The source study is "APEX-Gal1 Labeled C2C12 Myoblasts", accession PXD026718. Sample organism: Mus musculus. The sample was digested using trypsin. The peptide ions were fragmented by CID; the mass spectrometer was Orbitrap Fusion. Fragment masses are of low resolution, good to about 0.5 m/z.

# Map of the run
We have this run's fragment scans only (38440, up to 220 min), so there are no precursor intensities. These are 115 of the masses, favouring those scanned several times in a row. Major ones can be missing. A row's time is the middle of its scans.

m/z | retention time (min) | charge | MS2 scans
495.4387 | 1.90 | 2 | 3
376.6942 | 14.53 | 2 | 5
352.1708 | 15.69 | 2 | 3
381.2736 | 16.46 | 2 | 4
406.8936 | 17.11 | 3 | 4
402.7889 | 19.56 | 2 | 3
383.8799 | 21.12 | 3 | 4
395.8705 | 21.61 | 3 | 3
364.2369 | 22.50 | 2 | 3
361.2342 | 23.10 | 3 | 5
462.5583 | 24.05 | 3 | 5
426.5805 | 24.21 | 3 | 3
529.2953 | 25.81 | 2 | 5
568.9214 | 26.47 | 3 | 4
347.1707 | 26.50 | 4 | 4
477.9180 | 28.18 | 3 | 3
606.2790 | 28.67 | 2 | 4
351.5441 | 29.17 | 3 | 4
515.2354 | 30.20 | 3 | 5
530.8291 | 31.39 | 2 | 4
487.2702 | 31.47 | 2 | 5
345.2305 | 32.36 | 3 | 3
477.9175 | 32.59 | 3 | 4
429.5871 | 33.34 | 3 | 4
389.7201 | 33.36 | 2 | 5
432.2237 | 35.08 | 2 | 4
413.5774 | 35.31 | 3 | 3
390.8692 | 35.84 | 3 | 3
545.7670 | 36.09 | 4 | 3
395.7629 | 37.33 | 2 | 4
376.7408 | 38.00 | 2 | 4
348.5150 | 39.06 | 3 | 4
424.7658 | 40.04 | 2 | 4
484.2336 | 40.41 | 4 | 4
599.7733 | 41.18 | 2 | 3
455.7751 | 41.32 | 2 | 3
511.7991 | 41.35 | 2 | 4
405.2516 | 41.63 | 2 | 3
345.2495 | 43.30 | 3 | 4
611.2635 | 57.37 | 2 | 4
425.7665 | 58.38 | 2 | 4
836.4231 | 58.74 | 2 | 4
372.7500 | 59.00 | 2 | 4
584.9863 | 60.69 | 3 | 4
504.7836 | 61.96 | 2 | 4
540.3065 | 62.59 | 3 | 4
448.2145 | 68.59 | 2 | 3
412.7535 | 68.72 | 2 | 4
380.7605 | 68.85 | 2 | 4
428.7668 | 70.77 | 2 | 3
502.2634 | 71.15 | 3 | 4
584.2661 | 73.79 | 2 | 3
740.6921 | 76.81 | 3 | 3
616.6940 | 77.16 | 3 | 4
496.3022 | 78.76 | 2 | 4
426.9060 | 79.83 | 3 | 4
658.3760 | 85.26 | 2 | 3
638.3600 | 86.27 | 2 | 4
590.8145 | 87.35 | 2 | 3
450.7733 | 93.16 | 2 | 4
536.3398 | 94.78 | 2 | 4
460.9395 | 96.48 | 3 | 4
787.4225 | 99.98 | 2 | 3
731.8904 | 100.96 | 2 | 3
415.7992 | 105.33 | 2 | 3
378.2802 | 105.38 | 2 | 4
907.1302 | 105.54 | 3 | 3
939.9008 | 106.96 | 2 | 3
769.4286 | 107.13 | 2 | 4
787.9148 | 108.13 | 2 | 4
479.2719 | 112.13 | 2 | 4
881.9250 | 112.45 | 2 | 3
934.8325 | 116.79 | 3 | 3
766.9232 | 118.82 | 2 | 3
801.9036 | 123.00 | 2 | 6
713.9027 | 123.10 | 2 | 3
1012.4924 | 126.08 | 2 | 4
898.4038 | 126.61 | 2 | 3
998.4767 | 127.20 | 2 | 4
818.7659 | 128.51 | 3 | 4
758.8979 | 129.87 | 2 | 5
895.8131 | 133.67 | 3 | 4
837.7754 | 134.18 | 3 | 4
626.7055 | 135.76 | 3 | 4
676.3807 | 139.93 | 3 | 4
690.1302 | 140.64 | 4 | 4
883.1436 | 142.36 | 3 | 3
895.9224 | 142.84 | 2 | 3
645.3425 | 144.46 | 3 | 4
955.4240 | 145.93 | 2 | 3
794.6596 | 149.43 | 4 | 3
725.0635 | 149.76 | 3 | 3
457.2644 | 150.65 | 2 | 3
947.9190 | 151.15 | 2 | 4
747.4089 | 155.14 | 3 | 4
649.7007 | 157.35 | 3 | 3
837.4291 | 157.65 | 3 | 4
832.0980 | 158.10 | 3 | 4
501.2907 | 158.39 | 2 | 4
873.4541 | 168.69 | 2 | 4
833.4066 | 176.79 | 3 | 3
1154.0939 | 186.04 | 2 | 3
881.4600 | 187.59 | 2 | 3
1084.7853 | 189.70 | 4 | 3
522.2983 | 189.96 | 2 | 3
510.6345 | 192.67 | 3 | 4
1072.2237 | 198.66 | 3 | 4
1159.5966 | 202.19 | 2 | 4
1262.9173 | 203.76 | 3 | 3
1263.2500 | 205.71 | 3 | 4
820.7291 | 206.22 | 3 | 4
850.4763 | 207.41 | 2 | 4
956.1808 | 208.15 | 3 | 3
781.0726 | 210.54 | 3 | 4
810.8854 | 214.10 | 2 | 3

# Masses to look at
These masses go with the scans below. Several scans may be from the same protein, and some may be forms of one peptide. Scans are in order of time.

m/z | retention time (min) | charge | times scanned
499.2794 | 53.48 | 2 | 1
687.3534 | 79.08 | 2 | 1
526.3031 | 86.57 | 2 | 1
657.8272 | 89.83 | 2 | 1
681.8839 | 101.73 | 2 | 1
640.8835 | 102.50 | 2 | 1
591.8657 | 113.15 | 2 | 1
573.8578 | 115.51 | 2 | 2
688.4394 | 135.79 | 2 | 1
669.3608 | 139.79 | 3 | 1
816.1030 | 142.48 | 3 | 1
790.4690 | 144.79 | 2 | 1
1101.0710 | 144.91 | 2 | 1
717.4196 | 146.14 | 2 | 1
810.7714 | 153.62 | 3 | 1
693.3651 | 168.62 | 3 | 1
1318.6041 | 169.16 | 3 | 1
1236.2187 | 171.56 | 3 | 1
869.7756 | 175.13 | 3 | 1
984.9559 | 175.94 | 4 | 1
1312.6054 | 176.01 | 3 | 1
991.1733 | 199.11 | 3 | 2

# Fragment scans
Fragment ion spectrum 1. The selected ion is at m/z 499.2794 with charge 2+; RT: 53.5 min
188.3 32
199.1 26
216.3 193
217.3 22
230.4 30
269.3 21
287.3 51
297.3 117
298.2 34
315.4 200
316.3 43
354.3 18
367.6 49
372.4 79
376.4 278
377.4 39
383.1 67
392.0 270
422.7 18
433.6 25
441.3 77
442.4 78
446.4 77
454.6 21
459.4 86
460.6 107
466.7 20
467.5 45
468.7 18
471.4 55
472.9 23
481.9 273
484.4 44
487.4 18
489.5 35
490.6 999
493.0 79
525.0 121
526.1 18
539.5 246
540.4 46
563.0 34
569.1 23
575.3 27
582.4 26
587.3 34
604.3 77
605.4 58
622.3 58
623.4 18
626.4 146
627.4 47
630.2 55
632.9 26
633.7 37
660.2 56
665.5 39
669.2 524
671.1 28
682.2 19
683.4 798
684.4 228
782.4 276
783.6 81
Shortlist:
1. NTVGSYK(+229.16), probability 99%
Source protein: Adhesion G protein-coupled receptor E5 (Adgre5, Q9Z0M6)
Fragment matches: a2 (188.3), b2-NH3 (199.1), b2 (216.3), a3 (287.3), b3-H2O (297.3), b3 (315.4), b4-H2O (354.3), b4 (372.4), y1 (376.4), y1 13C (377.4), y5(2+) (392.0), b5-H2O (441.3), b5 (459.4), precursor-H2O(2+) (490.6), y2 (539.5), y2 13C (540.4), b6 (622.3), b6 13C (623.4), y3 (626.4), y3 13C (627.4), y4-H2O (665.5), y4 (683.4), y4 13C (684.4), y5 (782.4), y5 13C (783.6)

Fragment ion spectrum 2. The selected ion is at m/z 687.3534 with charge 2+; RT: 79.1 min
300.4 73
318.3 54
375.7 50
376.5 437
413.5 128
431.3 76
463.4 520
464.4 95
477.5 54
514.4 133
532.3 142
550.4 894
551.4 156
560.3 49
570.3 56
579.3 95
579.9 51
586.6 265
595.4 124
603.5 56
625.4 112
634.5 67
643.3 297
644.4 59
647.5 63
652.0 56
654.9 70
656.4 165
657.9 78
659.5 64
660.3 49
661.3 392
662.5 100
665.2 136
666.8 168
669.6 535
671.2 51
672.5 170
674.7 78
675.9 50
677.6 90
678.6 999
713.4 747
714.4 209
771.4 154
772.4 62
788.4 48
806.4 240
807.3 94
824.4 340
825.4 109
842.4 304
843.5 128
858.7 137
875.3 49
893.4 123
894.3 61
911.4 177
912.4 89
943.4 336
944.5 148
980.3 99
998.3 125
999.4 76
Shortlist:
1. TDTLTEYSSK(+229.16), probability 99%
Source protein: Adhesion G protein-coupled receptor L3 (Adgrl3, Q80TS3)
Fragment matches: b3 (318.3), y1 (376.5), b4 (431.3), y2 (463.4), y2 13C (464.4), b5-H2O (514.4), b5 or y3-H2O (532.3), y3 (550.4), y3 13C (551.4), y8(2+) (579.3), b6-H2O (643.3), b6-H2O 13C (644.4), b6 (661.3), precursor-H2O(2+) (678.6), y4 (713.4), y4 13C (714.4), b7-H2O (806.4), b7-H2O 13C (807.3), b7 (824.4), b7 13C (825.4), y5 (842.4), y5 13C (843.5), b8-H2O (893.4), b8-H2O 13C (894.3), b8 (911.4), b8 13C (912.4), y6 (943.4), y6 13C (944.5), b9-H2O (980.3), b9 (998.3), b9 13C (999.4)

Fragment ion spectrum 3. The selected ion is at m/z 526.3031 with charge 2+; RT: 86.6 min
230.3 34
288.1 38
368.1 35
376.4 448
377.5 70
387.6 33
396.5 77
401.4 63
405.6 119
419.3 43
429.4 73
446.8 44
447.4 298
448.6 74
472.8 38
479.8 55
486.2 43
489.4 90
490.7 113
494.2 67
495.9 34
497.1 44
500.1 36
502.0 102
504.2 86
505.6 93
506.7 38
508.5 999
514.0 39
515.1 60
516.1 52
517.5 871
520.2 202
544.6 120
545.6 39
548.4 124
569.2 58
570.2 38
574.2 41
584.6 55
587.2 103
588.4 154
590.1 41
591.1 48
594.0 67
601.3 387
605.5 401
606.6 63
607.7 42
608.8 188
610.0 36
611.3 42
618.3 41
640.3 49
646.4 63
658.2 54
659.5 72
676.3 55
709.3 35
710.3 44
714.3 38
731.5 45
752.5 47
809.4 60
Shortlist:
1. ELGFGTAK(+229.16), probability 99%
Source protein: Lysyl oxidase homolog 2 (Loxl2, P58022)
Fragment matches: y1 (376.4), y1 13C (377.5), y6(2+) (405.6), y2 (447.4), y2 13C (448.6), b5 (504.2), precursor-H2O(2+) (517.5), y3 (548.4), b6-H2O (587.2), y4-NH3 or b6-NH3 (588.4), y4 (605.5), y4 13C (606.6), b7 (676.3), y5 (752.5)

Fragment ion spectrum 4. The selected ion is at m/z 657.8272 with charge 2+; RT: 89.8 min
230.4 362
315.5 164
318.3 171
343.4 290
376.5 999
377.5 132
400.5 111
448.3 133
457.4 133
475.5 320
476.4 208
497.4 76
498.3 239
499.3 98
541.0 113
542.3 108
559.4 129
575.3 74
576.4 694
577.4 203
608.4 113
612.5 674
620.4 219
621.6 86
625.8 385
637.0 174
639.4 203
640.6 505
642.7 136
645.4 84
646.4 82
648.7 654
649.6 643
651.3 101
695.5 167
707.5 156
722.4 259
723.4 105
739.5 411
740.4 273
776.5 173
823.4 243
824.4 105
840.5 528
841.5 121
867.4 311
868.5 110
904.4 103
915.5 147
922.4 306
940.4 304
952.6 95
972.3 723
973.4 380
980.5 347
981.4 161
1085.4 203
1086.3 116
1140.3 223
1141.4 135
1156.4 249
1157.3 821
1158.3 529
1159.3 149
Shortlist:
1. (+229.16)-LGGYSC(+57.02)IC(+57.02)R, probability 99%
Source protein: Adhesion G protein-coupled receptor E5 (Adgre5, Q9Z0M6)
Fragment matches: b1 (343.4), y3 (448.3), b3 (457.4), y4 (608.4), b4 (620.4), precursor-H2O(2+) (648.7), y5 (695.5), b5 (707.5), b6 (867.4), b6 13C (868.5), y7 (915.5), y8 (972.3), y8 13C (973.4), b7 (980.5), b7 13C (981.4), b8 (1140.3), b8 13C (1141.4)

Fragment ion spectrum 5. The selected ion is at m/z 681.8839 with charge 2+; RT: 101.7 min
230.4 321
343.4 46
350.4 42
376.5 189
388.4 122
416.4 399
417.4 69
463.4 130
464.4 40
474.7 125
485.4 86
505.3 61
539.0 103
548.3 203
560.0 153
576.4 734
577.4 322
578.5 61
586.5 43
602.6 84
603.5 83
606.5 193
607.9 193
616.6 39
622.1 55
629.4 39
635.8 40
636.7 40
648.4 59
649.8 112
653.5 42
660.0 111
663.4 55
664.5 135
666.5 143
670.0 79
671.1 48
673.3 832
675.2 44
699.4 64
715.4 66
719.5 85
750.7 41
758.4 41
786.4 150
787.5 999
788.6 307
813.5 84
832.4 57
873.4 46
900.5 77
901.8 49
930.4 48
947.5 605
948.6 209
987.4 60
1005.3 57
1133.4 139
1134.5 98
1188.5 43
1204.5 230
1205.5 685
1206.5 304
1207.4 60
Shortlist:
1. (+229.16)-WC(+57.02)PINSK(+229.16), probability 95%
Source protein: Adhesion G protein-coupled receptor E5 (Adgre5, Q9Z0M6)
Fragment matches: y1 (376.5), a1 (388.4), b1 (416.4), b1 13C (417.4), y2 (463.4), y2 13C (464.4), y6(2+) (474.7), a2 (548.3), b2 (576.4), b4 (786.4), y5 (787.5), y5 13C (788.6), b5 (900.5), y6 (947.5), y6 13C (948.6), b6 (987.4)

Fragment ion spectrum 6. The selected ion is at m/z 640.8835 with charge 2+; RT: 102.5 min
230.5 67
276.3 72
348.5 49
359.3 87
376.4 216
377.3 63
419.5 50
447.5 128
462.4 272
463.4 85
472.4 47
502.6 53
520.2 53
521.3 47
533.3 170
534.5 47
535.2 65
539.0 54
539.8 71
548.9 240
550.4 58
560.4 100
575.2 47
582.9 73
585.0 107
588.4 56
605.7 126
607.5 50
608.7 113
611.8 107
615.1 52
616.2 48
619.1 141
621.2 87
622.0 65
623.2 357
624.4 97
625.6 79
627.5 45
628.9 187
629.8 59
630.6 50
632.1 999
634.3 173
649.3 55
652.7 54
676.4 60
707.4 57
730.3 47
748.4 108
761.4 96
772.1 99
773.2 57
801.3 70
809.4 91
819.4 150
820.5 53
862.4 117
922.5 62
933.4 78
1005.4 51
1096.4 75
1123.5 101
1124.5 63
Against scan 3, this peptide measures about 229.16 Da heavier. The peaks in common include that scan's y1, y2 and y4.
Shortlist:
1. (+229.16)-ELGFGTAK(+229.16), probability 98%
Source protein: Lysyl oxidase homolog 2 (Loxl2, P58022)
Fragment matches: b1 (359.3), y1 (376.4), y1 13C (377.3), y2 (447.5), b2 (472.4), y4-NH3 (588.4), y4 (605.7), precursor-H2O(2+) (632.1), b4 (676.4), y6 (809.4)

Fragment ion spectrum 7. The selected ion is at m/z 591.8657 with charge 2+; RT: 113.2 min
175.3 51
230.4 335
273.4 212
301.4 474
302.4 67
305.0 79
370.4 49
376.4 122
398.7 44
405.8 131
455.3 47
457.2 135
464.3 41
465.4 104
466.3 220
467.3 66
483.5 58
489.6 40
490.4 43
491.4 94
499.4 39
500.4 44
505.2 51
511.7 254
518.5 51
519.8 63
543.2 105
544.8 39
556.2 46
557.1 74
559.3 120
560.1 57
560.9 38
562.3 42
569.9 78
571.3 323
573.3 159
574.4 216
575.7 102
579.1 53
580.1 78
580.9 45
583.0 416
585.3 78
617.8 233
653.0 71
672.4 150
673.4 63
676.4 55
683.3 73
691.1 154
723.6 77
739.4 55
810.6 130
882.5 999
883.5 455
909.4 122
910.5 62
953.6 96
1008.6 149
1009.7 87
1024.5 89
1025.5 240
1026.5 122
Shortlist:
1. (+229.16)-APIPMAVVR, probability 99%
Source protein: Adhesion G protein-coupled receptor L3 (Adgrl3, Q80TS3)
Fragment matches: y1 (175.3), a1 (273.4), b1 (301.4), a3 (483.5), precursor-H2O(2+) (583.0), y6 (672.4), y6 13C (673.4), b5 (739.4), b6 (810.6), y8 (882.5), y8 13C (883.5), b7 (909.4), b7 13C (910.5), b8 (1008.6), b8 13C (1009.7)

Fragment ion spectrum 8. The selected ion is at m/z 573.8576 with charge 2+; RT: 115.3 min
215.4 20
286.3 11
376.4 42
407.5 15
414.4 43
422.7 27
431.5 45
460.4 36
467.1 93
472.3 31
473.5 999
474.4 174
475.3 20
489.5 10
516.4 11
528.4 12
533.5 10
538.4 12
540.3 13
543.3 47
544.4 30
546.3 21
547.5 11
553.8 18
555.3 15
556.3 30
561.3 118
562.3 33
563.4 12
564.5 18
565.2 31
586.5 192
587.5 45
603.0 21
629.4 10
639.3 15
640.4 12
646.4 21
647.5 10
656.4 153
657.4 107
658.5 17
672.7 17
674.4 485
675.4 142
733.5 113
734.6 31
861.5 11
Shortlist:
1. TLAQFLPK(+229.16), probability 99%
Source protein: Adhesion G protein-coupled receptor E5 (Adgre5, Q9Z0M6)
Fragment matches: y1 (376.4), b4 (414.4), y5(2+) (431.5), y6(2+) (467.1), y2 (473.5), y2 13C (474.4), b5-H2O (543.3), b5 (561.3), b5 13C (562.3), y3 (586.5), y3 13C (587.5), a6 (646.4), b6-H2O (656.4), b6 (674.4), b6 13C (675.4), y4 (733.5), y4 13C (734.6)

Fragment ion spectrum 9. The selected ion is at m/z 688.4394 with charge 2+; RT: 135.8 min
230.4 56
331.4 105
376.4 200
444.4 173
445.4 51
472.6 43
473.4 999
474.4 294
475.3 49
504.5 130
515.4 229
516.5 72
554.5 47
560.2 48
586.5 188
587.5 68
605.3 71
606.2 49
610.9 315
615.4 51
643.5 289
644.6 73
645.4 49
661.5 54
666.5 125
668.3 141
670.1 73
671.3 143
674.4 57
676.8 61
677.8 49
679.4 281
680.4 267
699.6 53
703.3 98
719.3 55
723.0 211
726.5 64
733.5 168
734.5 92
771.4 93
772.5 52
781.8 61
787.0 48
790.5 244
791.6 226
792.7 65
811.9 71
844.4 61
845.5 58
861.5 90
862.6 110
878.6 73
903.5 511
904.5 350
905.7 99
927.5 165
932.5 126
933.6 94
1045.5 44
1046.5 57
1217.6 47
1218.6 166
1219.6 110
Against scan 8, this peptide measures about 229.16 Da heavier. The peaks in common include scan 8's y1, y2, y3 and y4. Shifted by that mass: scan 8's b4 to 643.5, b5 to 790.5, b6 to 903.5.
Shortlist:
1. (+229.16)-TLAQFLPK(+229.16), probability 99%
Source protein: Adhesion G protein-coupled receptor E5 (Adgre5, Q9Z0M6)
Fragment matches: b1 (331.4), y1 (376.4), b2 (444.4), b2 13C (445.4), y2 (473.4), y2 13C (474.4), b3 (515.4), b3 13C (516.5), y3 (586.5), y3 13C (587.5), b4 (643.5), b4 13C (644.6), precursor-H2O(2+) (679.4), y4 (733.5), y4 13C (734.5), b5 (790.5), y5 (861.5), b6 (903.5), b6 13C (904.5)

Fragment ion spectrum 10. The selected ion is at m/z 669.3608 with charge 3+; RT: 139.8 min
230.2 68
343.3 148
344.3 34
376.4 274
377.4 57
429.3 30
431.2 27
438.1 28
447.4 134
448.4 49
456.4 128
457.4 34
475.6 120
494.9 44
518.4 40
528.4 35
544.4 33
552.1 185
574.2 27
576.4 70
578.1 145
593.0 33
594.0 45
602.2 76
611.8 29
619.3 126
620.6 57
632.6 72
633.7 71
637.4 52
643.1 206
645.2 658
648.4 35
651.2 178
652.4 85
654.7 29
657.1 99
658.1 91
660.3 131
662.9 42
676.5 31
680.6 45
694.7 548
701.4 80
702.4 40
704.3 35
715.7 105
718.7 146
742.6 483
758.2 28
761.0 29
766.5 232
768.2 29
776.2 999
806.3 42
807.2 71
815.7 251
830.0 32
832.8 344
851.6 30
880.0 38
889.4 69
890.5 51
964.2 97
Shortlist:
1. DNLLYVWNNYHVVK(+229.16), probability 99%
Source protein: Adhesion G protein-coupled receptor L3 (Adgrl3, Q80TS3)
Fragment matches: b2 (230.2), b3 (343.3), y1 (376.4), y1 13C (377.4), b4 (456.4), b4 13C (457.4), y2 (475.6), y7(2+) (552.1), b5 (619.3), y8(2+) (645.2), y9(2+) (694.7), b6-NH3 (701.4), b6-NH3 13C (702.4), b6 (718.7), b12(2+) (766.5), y10(2+) (776.2), y11(2+) (832.8)

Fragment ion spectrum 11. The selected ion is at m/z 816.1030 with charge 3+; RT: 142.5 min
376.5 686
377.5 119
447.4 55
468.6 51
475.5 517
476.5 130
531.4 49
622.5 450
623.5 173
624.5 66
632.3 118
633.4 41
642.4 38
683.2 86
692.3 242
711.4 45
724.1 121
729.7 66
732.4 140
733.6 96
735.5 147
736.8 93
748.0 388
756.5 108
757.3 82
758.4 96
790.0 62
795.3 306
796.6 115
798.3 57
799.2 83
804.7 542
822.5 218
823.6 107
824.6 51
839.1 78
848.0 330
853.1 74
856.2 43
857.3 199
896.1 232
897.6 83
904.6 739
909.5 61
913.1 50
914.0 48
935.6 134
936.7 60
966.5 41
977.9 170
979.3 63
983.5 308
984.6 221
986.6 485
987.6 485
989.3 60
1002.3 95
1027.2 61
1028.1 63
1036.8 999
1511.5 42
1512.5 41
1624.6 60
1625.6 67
Shortlist:
1. (+229.16)-GPFTYTSPSNTELSLM(+15.99)VK(+229.16), probability 99%
Source protein: Adhesion G protein-coupled receptor E5 (Adgre5, Q9Z0M6)
Fragment matches: y1 (376.5), y1 13C (377.5), y6(2+) (468.6), y2 (475.5), y2 13C (476.5), b3 (531.4), y3 (622.5), y3 13C (623.5), b4 (632.3), b4 13C (633.4), b11-H2O(2+) (683.2), b11(2+) (692.3), y11(2+) (732.4), y4 (735.5), b12(2+) (756.5), b5 (795.3), y5 (822.5), y5 13C (823.6), b15(2+) (913.1), y6 (935.6), y6 13C (936.7), b7 (983.5), b7 13C (984.6), b16(2+) (986.6), b17-H2O(2+) (1027.2)

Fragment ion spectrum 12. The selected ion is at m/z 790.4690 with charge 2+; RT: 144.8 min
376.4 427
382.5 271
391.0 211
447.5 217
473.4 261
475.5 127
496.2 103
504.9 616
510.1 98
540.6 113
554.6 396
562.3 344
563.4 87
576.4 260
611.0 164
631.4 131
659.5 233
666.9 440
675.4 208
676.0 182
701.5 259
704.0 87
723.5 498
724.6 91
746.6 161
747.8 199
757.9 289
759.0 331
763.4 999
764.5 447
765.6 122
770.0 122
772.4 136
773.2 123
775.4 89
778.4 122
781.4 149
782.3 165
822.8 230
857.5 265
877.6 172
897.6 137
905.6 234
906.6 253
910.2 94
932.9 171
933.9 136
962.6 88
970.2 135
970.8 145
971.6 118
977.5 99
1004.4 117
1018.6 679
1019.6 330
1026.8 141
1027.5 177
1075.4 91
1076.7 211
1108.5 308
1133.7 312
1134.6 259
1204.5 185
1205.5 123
Shortlist:
1. VYLADPVVFTVK(+229.16), probability 99%
Source protein: Adhesion G protein-coupled receptor L3 (Adgrl3, Q80TS3)
Fragment matches: y1 or b3 (376.4), b4 (447.5), y2 (475.5), y7(2+) (510.1), b5 (562.3), b5 13C (563.4), y3 (576.4), b6 or y10(2+) (659.5), y4 (723.5), y4 13C (724.6), precursor-H2O(2+) (781.4), b8 (857.5), b9 (1004.4), y7 (1018.6), y7 13C (1019.6), y8 (1133.7), y8 13C (1134.6), b11 or y9 (1204.5)

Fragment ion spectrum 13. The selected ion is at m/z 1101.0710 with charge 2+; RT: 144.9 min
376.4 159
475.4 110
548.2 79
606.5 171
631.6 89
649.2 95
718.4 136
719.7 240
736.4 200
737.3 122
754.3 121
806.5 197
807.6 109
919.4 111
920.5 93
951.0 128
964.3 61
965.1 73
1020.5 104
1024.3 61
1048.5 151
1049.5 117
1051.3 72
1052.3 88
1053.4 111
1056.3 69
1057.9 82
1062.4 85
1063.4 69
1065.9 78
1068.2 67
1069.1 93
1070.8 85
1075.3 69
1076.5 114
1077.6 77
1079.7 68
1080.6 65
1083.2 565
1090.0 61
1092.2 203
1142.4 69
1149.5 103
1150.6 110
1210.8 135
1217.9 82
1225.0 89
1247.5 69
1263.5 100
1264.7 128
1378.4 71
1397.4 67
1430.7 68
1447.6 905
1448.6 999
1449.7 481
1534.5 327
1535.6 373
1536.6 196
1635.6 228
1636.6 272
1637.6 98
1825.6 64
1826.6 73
Shortlist:
1. GPFTYTSPSNTELSLMVK(+229.16), probability 99%
Source protein: Adhesion G protein-coupled receptor E5 (Adgre5, Q9Z0M6)
Fragment matches: y1 (376.4), y2 (475.4), b5-H2O (548.2), y3 (606.5), b6-H2O (649.2), b7-H2O (736.4), b7-H2O 13C (737.3), b7 (754.3), y5 (806.5), y5 13C (807.6), y6 (919.4), y15(2+) (951.0), y7 (1048.5), y7 13C (1049.5), b10 (1052.3), precursor-H2O(2+) (1092.2), y8 (1149.5), y9 (1263.5), b12-H2O (1264.7), b13-NH3 (1378.4), y11-NH3 (1430.7), y11 (1447.6), y11 13C (1448.6), y12 (1534.5), y12 13C (1535.6), y13 (1635.6), y13 13C (1636.6), b17 (1825.6), b17 13C (1826.6)

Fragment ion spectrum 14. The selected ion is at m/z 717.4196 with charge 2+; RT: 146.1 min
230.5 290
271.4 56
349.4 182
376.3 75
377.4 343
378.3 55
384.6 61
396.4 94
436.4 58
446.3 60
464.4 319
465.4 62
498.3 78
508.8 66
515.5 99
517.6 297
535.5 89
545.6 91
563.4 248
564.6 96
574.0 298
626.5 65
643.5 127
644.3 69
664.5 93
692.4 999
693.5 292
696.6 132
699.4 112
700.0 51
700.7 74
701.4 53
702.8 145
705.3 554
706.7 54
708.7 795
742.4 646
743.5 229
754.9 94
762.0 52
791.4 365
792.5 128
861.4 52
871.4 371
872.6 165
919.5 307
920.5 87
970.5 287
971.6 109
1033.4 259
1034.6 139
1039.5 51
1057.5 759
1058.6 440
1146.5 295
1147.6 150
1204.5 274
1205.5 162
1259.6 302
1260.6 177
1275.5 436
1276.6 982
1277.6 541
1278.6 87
Shortlist:
1. (+229.16)-FSVEVQNLLR, probability 99%
Source protein: Adhesion G protein-coupled receptor E5 (Adgre5, Q9Z0M6)
Fragment matches: a1 (349.4), b1 (377.4), b1 13C (378.3), b2-H2O (446.3), b2 (464.4), b2 13C (465.4), y4-NH3 (498.3), y4 (515.5), a3 (535.5), b3 (563.4), y5-NH3 (626.5), y5 (643.5), y5 13C (644.3), a4 (664.5), b4 (692.4), b4 13C (693.5), precursor-H2O(2+) (708.7), y6 (742.4), y6 13C (743.5), b5 (791.4), b5 13C (792.5), y7 (871.4), y7 13C (872.6), b6 (919.5), b6 13C (920.5), y8 (970.5), y8 13C (971.6), b7 (1033.4), b7 13C (1034.6), y9-H2O (1039.5), y9 (1057.5), y9 13C (1058.6), b8 (1146.5), b8 13C (1147.6), b9 (1259.6), b9 13C (1260.6)

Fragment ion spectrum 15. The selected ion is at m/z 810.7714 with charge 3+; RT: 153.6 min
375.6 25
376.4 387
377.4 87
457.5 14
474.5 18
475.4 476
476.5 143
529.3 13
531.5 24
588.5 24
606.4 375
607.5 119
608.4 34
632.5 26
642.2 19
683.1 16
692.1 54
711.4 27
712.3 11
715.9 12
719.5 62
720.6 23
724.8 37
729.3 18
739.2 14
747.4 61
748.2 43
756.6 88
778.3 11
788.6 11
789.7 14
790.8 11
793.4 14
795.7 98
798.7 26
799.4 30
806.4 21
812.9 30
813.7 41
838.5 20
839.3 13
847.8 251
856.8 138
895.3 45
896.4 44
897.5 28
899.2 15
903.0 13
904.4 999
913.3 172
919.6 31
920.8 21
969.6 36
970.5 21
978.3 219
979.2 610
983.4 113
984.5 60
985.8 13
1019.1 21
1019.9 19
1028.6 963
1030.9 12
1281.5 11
Against scan 13, the neutral mass is about 229.16 Da heavier. Recurring here: scan 13's y1, y2, y3, y5 and y6. Moved by the same mass: scan 13's b7 to 983.4.
Shortlist:
1. (+229.16)-GPFTYTSPSNTELSLMVK(+229.16), probability 99%
Source protein: Adhesion G protein-coupled receptor E5 (Adgre5, Q9Z0M6)
Fragment matches: y1 (376.4), y1 13C (377.4), y2 (475.4), y2 13C (476.5), b3 (531.5), y3-H2O (588.5), y3 (606.4), y3 13C (607.5), b11(2+) (692.1), y4 (719.5), y4 13C (720.6), y11(2+) (724.8), b12(2+) (756.6), b5 (795.7), y5 (806.4), b14-H2O(2+) (847.8), b14(2+) (856.8), b15-H2O(2+) (904.4), b15(2+) (913.3), y6 (919.6), b16-H2O(2+) (969.6), b16(2+) (978.3), b7 (983.4), b7 13C (984.5), b17-H2O(2+) (1019.1)

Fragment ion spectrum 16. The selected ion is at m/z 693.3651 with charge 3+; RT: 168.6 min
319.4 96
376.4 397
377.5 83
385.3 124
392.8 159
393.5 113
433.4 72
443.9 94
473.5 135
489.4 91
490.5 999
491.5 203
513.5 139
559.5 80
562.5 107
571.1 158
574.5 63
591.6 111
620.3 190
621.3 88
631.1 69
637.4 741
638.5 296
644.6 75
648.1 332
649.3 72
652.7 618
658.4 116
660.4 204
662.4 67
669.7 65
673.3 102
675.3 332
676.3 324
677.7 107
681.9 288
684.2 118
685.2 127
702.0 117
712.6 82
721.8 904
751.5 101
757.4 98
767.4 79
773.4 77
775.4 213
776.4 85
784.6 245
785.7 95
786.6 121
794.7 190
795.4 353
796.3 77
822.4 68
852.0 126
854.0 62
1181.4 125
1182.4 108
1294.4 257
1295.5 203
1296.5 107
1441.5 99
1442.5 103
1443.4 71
Shortlist:
1. VDGTGFVVYDGALFFNK(+229.16), probability 99%
Source protein: Adhesion G protein-coupled receptor L3 (Adgrl3, Q80TS3)
Fragment matches: y3(2+) (319.4), y1 (376.4), y1 13C (377.5), y4(2+) (392.8), y2 (490.5), y2 13C (491.5), y7(2+) (513.5), y8(2+) (571.1), b12(2+) (591.6), y3-NH3 (620.3), y3-NH3 13C (621.3), y3 (637.4), y3 13C (638.5), b13(2+) (648.1), y9(2+) (652.7), b7-H2O (658.4), y10(2+) (702.0), b14-H2O(2+) (712.6), b14(2+) (721.8), y11(2+) (751.5), b8-H2O (757.4), y4-NH3 (767.4), b8 (775.4), b8 13C (776.4), y4 (784.6), y4 13C (785.7), b16(2+) (852.0), b12 (1181.4), b12 13C (1182.4), b14 (1441.5), b14 13C (1442.5)

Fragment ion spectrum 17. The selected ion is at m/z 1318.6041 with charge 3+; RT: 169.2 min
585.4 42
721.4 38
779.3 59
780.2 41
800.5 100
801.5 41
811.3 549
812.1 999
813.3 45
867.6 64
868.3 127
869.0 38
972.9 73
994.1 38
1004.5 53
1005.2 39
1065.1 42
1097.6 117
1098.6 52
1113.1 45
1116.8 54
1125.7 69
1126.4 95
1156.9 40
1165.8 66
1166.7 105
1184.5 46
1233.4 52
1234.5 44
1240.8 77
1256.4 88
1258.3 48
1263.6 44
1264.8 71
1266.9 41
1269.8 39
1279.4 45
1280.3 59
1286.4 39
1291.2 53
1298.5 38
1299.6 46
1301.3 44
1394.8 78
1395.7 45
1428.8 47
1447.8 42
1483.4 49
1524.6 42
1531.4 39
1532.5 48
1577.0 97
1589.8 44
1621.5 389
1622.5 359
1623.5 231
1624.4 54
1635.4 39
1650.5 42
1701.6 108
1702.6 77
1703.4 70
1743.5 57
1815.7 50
Shortlist:
1. (+229.16)-ELITNPAESC(+57.02)EDINEC(+57.02)LLPGFSC(+57.02)GDFAM(+15.99)C(+57.02)K(+229.16) picked at isotope +2, probability 80%
2. (+229.16)-ELITNPAESC(+57.02)EDINEC(+57.02)LLP(+15.99)GFSC(+57.02)GDFAMC(+57.02)K(+229.16) picked at isotope +2, probability 10%
Source protein: Adhesion G protein-coupled receptor E5 (Adgre5, Q9Z0M6)
Fragment matches under the best match: b3 (585.4), b5 (800.5), b5 13C (801.5), y12(2+) (811.3), y13(2+) (868.3), b15(2+) (972.9), y15(2+) (1004.5), b8 (1097.6), b8 13C (1098.6), y17(2+) (1126.4), b9 (1184.5), y8 (1233.4), y8 13C (1234.5), y11 (1524.6), y25(2+) (1577.0), y12 (1621.5), y12 13C (1622.5), b13 (1701.6), b13 13C (1702.6), b14 (1815.7)

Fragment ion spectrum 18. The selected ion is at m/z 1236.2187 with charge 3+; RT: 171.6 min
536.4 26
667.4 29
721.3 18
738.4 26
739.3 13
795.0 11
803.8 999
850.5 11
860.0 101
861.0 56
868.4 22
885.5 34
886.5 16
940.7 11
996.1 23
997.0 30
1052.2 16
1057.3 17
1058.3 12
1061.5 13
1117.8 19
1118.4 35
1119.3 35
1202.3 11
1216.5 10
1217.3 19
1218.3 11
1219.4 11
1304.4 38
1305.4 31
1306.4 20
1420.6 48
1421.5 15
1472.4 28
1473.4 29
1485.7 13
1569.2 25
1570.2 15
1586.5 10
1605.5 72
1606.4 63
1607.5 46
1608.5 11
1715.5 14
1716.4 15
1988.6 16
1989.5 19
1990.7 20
Shortlist:
1. ELITNPAESC(+57.02)EDINEC(+57.02)LLPGFSC(+57.02)GDFAMC(+57.02)K(+229.16), probability 90%
Source protein: Adhesion G protein-coupled receptor E5 (Adgre5, Q9Z0M6)
Fragment matches: y2 (536.4), y3 (667.4), y4 (738.4), y12(2+) (803.8), y13(2+) (860.0), y5 (885.5), y5 13C (886.5), y17(2+) (1118.4), b20-H2O(2+) (1119.3), y9 (1304.4), y9 13C (1305.4), b13 (1472.4), b13 13C (1473.4), y12 (1605.5), y12 13C (1606.4)

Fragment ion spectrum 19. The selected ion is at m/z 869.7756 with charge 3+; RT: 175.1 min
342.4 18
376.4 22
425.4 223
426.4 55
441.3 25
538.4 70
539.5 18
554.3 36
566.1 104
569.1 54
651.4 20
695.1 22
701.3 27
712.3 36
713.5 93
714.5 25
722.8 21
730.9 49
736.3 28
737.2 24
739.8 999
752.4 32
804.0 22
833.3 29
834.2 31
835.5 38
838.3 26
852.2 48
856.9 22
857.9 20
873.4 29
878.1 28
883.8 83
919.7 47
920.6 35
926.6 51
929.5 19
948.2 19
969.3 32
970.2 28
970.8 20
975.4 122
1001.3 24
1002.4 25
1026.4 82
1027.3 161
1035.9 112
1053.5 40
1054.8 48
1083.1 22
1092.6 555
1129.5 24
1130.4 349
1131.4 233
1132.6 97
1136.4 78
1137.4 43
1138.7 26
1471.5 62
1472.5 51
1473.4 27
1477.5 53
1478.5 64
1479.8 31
Shortlist:
1. (+229.16)-GPDTIC(+57.02)QEPPFPTWTLLPTAH, probability 99%
Source protein: Adhesion G protein-coupled receptor E5 (Adgre5, Q9Z0M6)
Fragment matches: y4 (425.4), y4 13C (426.4), b8(2+) (566.1), y6 (651.4), b5 (713.5), b5 13C (714.5), b11(2+) (736.3), y13(2+) (739.8), y7 (752.4), y14(2+) (804.0), b13(2+) (835.5), b6 (873.4), b7 (1001.3), b16-H2O(2+) (1026.4), b16(2+) (1035.9), y18(2+) (1054.8), b8 (1130.4), b8 13C (1131.4), y10 (1136.4), y10 13C (1137.4), b11 (1471.5), b11 13C (1472.5), y13 (1477.5)

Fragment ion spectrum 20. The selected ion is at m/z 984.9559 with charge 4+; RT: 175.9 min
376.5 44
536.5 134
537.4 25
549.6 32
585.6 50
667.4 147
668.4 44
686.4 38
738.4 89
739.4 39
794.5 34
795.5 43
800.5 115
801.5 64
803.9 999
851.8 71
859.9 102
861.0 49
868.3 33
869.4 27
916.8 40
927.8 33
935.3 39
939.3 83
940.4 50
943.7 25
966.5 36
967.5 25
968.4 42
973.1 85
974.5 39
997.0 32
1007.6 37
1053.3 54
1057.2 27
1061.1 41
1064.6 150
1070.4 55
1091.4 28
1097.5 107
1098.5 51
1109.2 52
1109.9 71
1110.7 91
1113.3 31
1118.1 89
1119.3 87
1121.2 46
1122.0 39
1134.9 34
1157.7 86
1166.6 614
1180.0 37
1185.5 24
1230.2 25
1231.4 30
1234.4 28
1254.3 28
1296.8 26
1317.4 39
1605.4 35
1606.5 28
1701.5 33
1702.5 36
Against scan 18, this peptide measures about 230.16 Da heavier. Shared peaks include scan 18's y2, y3, y4, y13(2+) and y17(2+).
Shortlist:
1. (+229.16)-ELITN(+0.98)PAESC(+57.02)EDINEC(+57.02)LLPGFSC(+57.02)GDFAMC(+57.02)K(+229.16), probability 70%
2. (+229.16)-ELITNPAESC(+57.02)EDINEC(+57.02)LLPGFSC(+57.02)GDFAMC(+57.02)K(+229.16) picked at isotope +1, probability 10%
Source protein: Adhesion G protein-coupled receptor E5 (Adgre5, Q9Z0M6), if the peptide is right
Fragment matches under the best match: y1 (376.5), y2 (536.5), y2 13C (537.4), b3 (585.6), y3 (667.4), b4 (686.4), y4 (738.4), y4 13C (739.4), y13(2+) (859.9), y16(2+) (1061.1), y17(2+) (1118.1), b18-H2O(2+) or a9 (1157.7), b18(2+) (1166.6), b9 (1185.5), y20(2+) (1296.8), b28(2+) (1701.5)

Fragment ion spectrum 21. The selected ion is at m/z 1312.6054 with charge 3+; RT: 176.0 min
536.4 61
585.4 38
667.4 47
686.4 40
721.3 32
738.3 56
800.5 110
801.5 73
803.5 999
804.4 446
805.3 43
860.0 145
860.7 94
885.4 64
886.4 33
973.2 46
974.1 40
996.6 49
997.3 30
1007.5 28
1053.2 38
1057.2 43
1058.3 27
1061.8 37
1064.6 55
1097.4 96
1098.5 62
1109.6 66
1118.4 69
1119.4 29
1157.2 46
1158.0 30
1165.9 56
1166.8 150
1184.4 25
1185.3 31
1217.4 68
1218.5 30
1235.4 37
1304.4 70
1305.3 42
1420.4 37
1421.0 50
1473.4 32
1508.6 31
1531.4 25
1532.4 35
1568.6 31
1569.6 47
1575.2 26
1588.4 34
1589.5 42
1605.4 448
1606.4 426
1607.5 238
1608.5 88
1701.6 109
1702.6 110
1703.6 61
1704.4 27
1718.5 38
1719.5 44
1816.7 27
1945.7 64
Compared with scan 18, the neutral mass is about 229.16 Da heavier. Recurring here: scan 18's y3, y4, y5, y9, y12, y12(2+) and y13(2+).
Shortlist:
1. (+229.16)-ELITNPAESC(+57.02)EDINEC(+57.02)LLPGFSC(+57.02)GDFAMC(+57.02)K(+229.16), probability 99%
Source protein: Adhesion G protein-coupled receptor E5 (Adgre5, Q9Z0M6)
Fragment matches: b3 (585.4), y3 (667.4), b4 (686.4), y4-NH3 (721.3), y4 (738.3), b5 (800.5), b5 13C (801.5), y12(2+) (803.5), y13(2+) (860.0), y5 (885.4), y5 13C (886.4), y15(2+) (996.6), b8 (1097.4), b8 13C (1098.5), b9 (1184.4), y8 (1217.4), y8 13C (1218.5), y9 (1304.4), y9 13C (1305.3), b11 (1473.4), y11 (1508.6), y25(2+) (1568.6), y12 (1605.4), y12 13C (1606.4), b13 or y13-NH3 (1701.6)

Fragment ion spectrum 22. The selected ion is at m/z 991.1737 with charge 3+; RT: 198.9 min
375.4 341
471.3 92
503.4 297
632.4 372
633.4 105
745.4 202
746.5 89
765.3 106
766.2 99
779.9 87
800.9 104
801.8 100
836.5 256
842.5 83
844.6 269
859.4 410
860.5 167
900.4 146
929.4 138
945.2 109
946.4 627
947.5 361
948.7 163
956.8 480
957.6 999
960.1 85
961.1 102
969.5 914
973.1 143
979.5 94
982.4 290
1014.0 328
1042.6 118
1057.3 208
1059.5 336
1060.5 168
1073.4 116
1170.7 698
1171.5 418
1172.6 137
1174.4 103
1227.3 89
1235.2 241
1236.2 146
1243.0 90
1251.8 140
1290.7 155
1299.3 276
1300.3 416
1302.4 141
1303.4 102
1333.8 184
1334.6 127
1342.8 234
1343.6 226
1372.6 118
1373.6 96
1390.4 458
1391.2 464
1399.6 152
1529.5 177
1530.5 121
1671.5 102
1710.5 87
Shortlist:
1. LLEDPM(+15.99)ETQTQQVAAQLLSNLEQSLR, probability 90%
2. LLEDP(+15.99)METQTQQVAAQLLSNLEQSLR, probability 10%
Source protein: Adhesion G protein-coupled receptor E5 (Adgre5, Q9Z0M6)
Fragment matches under the best match: y3 (375.4), b4 (471.3), y4 (503.4), y5 (632.4), y5 13C (633.4), y6 (745.4), y6 13C (746.5), b13(2+) (765.3), b14(2+) (800.9), b15(2+) (836.5), y7-NH3 (842.5), y7 (859.4), y7 13C (860.5), b16(2+) (900.4), y8-NH3 (929.4), y8 (946.4), y8 13C (947.5), b17(2+) (956.8), y9-NH3 (1042.6), b19(2+) (1057.3), y9 (1059.5), y9 13C (1060.5), b9 (1073.4), b21(2+) (1170.7), b10 (1174.4), b22(2+) (1235.2), b23(2+) (1299.3), b11 (1302.4), b11 13C (1303.4), b24-H2O(2+) (1333.8), b24(2+) (1342.8), b25-H2O(2+) (1390.4), b25(2+) (1399.6)

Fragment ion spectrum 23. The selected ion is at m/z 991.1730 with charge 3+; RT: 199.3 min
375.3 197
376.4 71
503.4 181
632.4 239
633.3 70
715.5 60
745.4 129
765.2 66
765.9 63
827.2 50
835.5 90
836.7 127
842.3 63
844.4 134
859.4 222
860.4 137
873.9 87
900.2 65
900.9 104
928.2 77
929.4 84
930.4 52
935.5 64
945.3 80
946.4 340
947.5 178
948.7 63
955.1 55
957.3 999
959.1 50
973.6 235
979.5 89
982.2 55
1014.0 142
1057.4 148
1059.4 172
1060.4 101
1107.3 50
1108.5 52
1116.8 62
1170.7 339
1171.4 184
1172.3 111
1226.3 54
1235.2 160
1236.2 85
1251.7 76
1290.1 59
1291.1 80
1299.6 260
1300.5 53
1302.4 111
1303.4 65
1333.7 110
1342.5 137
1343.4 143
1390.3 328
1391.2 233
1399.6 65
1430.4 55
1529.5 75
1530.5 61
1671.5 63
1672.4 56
The same precursor as scan 22 and at about the same time. Shared peaks include that scan's b24(2+), y3, y4, y5, y6, y7, y8 and y9.
Shortlist:
1. LLEDPM(+15.99)ETQTQQVAAQLLSNLEQSLR, probability 90%
2. LLEDP(+15.99)METQTQQVAAQLLSNLEQSLR, probability 10%
Source protein: Adhesion G protein-coupled receptor E5 (Adgre5, Q9Z0M6)
Fragment matches under the best match: y3 (375.3), y3 13C (376.4), y4 (503.4), y5 (632.4), y5 13C (633.3), y6 (745.4), y15(2+) (835.5), b15(2+) (836.7), y7-NH3 (842.3), b7 (844.4), y7 (859.4), y7 13C (860.4), y8-NH3 (929.4), y8-NH3 13C (930.4), b8 (945.3), y8 (946.4), y8 13C (947.5), b17(2+) (957.3), y18(2+) or b18(2+) (1014.0), b19(2+) (1057.4), y9 (1059.4), y9 13C (1060.4), b21(2+) (1170.7), b22-H2O(2+) (1226.3), b22(2+) (1235.2), b23-H2O(2+) (1290.1), b23(2+) or y23-H2O(2+) (1299.6), b11 (1302.4), b11 13C (1303.4), b24-H2O(2+) (1333.7), b24(2+) (1342.5), b25-H2O(2+) (1390.3), b13 (1529.5), b13 13C (1530.5)

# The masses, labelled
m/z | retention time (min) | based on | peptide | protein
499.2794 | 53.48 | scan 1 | NTVGSYK(+229.16) | Adgre5
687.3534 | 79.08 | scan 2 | TDTLTEYSSK(+229.16) | Adgrl3
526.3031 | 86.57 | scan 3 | ELGFGTAK(+229.16) | Loxl2
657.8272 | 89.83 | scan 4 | (+229.16)-LGGYSC(+57.02)IC(+57.02)R | Adgre5
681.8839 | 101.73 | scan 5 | (+229.16)-WC(+57.02)PINSK(+229.16) | Adgre5
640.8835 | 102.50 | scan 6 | (+229.16)-ELGFGTAK(+229.16) | Loxl2
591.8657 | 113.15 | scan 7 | (+229.16)-APIPMAVVR | Adgrl3
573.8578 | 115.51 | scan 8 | TLAQFLPK(+229.16) | Adgre5
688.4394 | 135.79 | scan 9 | (+229.16)-TLAQFLPK(+229.16) | Adgre5
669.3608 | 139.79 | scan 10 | DNLLYVWNNYHVVK(+229.16) | Adgrl3
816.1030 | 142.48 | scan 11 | (+229.16)-GPFTYTSPSNTELSLM(+15.99)VK(+229.16) | Adgre5
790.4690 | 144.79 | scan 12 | VYLADPVVFTVK(+229.16) | Adgrl3
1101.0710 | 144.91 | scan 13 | GPFTYTSPSNTELSLMVK(+229.16) | Adgre5
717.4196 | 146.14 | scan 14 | (+229.16)-FSVEVQNLLR | Adgre5
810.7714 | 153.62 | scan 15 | (+229.16)-GPFTYTSPSNTELSLMVK(+229.16) | Adgre5
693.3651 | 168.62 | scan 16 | VDGTGFVVYDGALFFNK(+229.16) | Adgrl3
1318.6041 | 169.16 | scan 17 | (+229.16)-ELITNPAESC(+57.02)EDINEC(+57.02)LLPGFSC(+57.02)GDFAM(+15.99)C(+57.02)K(+229.16) picked at isotope +2 (site uncertain) | Adgre5
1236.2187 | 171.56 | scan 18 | ELITNPAESC(+57.02)EDINEC(+57.02)LLPGFSC(+57.02)GDFAMC(+57.02)K(+229.16) | Adgre5
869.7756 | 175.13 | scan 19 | (+229.16)-GPDTIC(+57.02)QEPPFPTWTLLPTAH | Adgre5
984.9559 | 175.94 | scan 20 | (+229.16)-ELITN(+0.98)PAESC(+57.02)EDINEC(+57.02)LLPGFSC(+57.02)GDFAMC(+57.02)K(+229.16) (uncertain) | Adgre5, if the peptide is right
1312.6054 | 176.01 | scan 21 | (+229.16)-ELITNPAESC(+57.02)EDINEC(+57.02)LLPGFSC(+57.02)GDFAMC(+57.02)K(+229.16) | Adgre5
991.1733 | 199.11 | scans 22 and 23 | LLEDPM(+15.99)ETQTQQVAAQLLSNLEQSLR (site uncertain) | Adgre5

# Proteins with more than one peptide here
- Scans 1, 4, 5, 8, 9, 11, 13, 14, 15, 17, 18, 19, 21, 22 and 23: 9 peptides of Adhesion G protein-coupled receptor E5 (Adgre5, Q9Z0M6). These scans cover residues 34-40, 58-87, 186-194, 233-239, 255-275, 282-291 and 312-363 of its 818 residues. Scan 20 may belong here too.
- Scans 2, 7, 10, 12 and 16: 5 peptides of Adhesion G protein-coupled receptor L3 (Adgrl3, Q80TS3). These scans cover residues 91-99, 247-256, 274-290, 441-454 and 862-873 of its 1537 residues.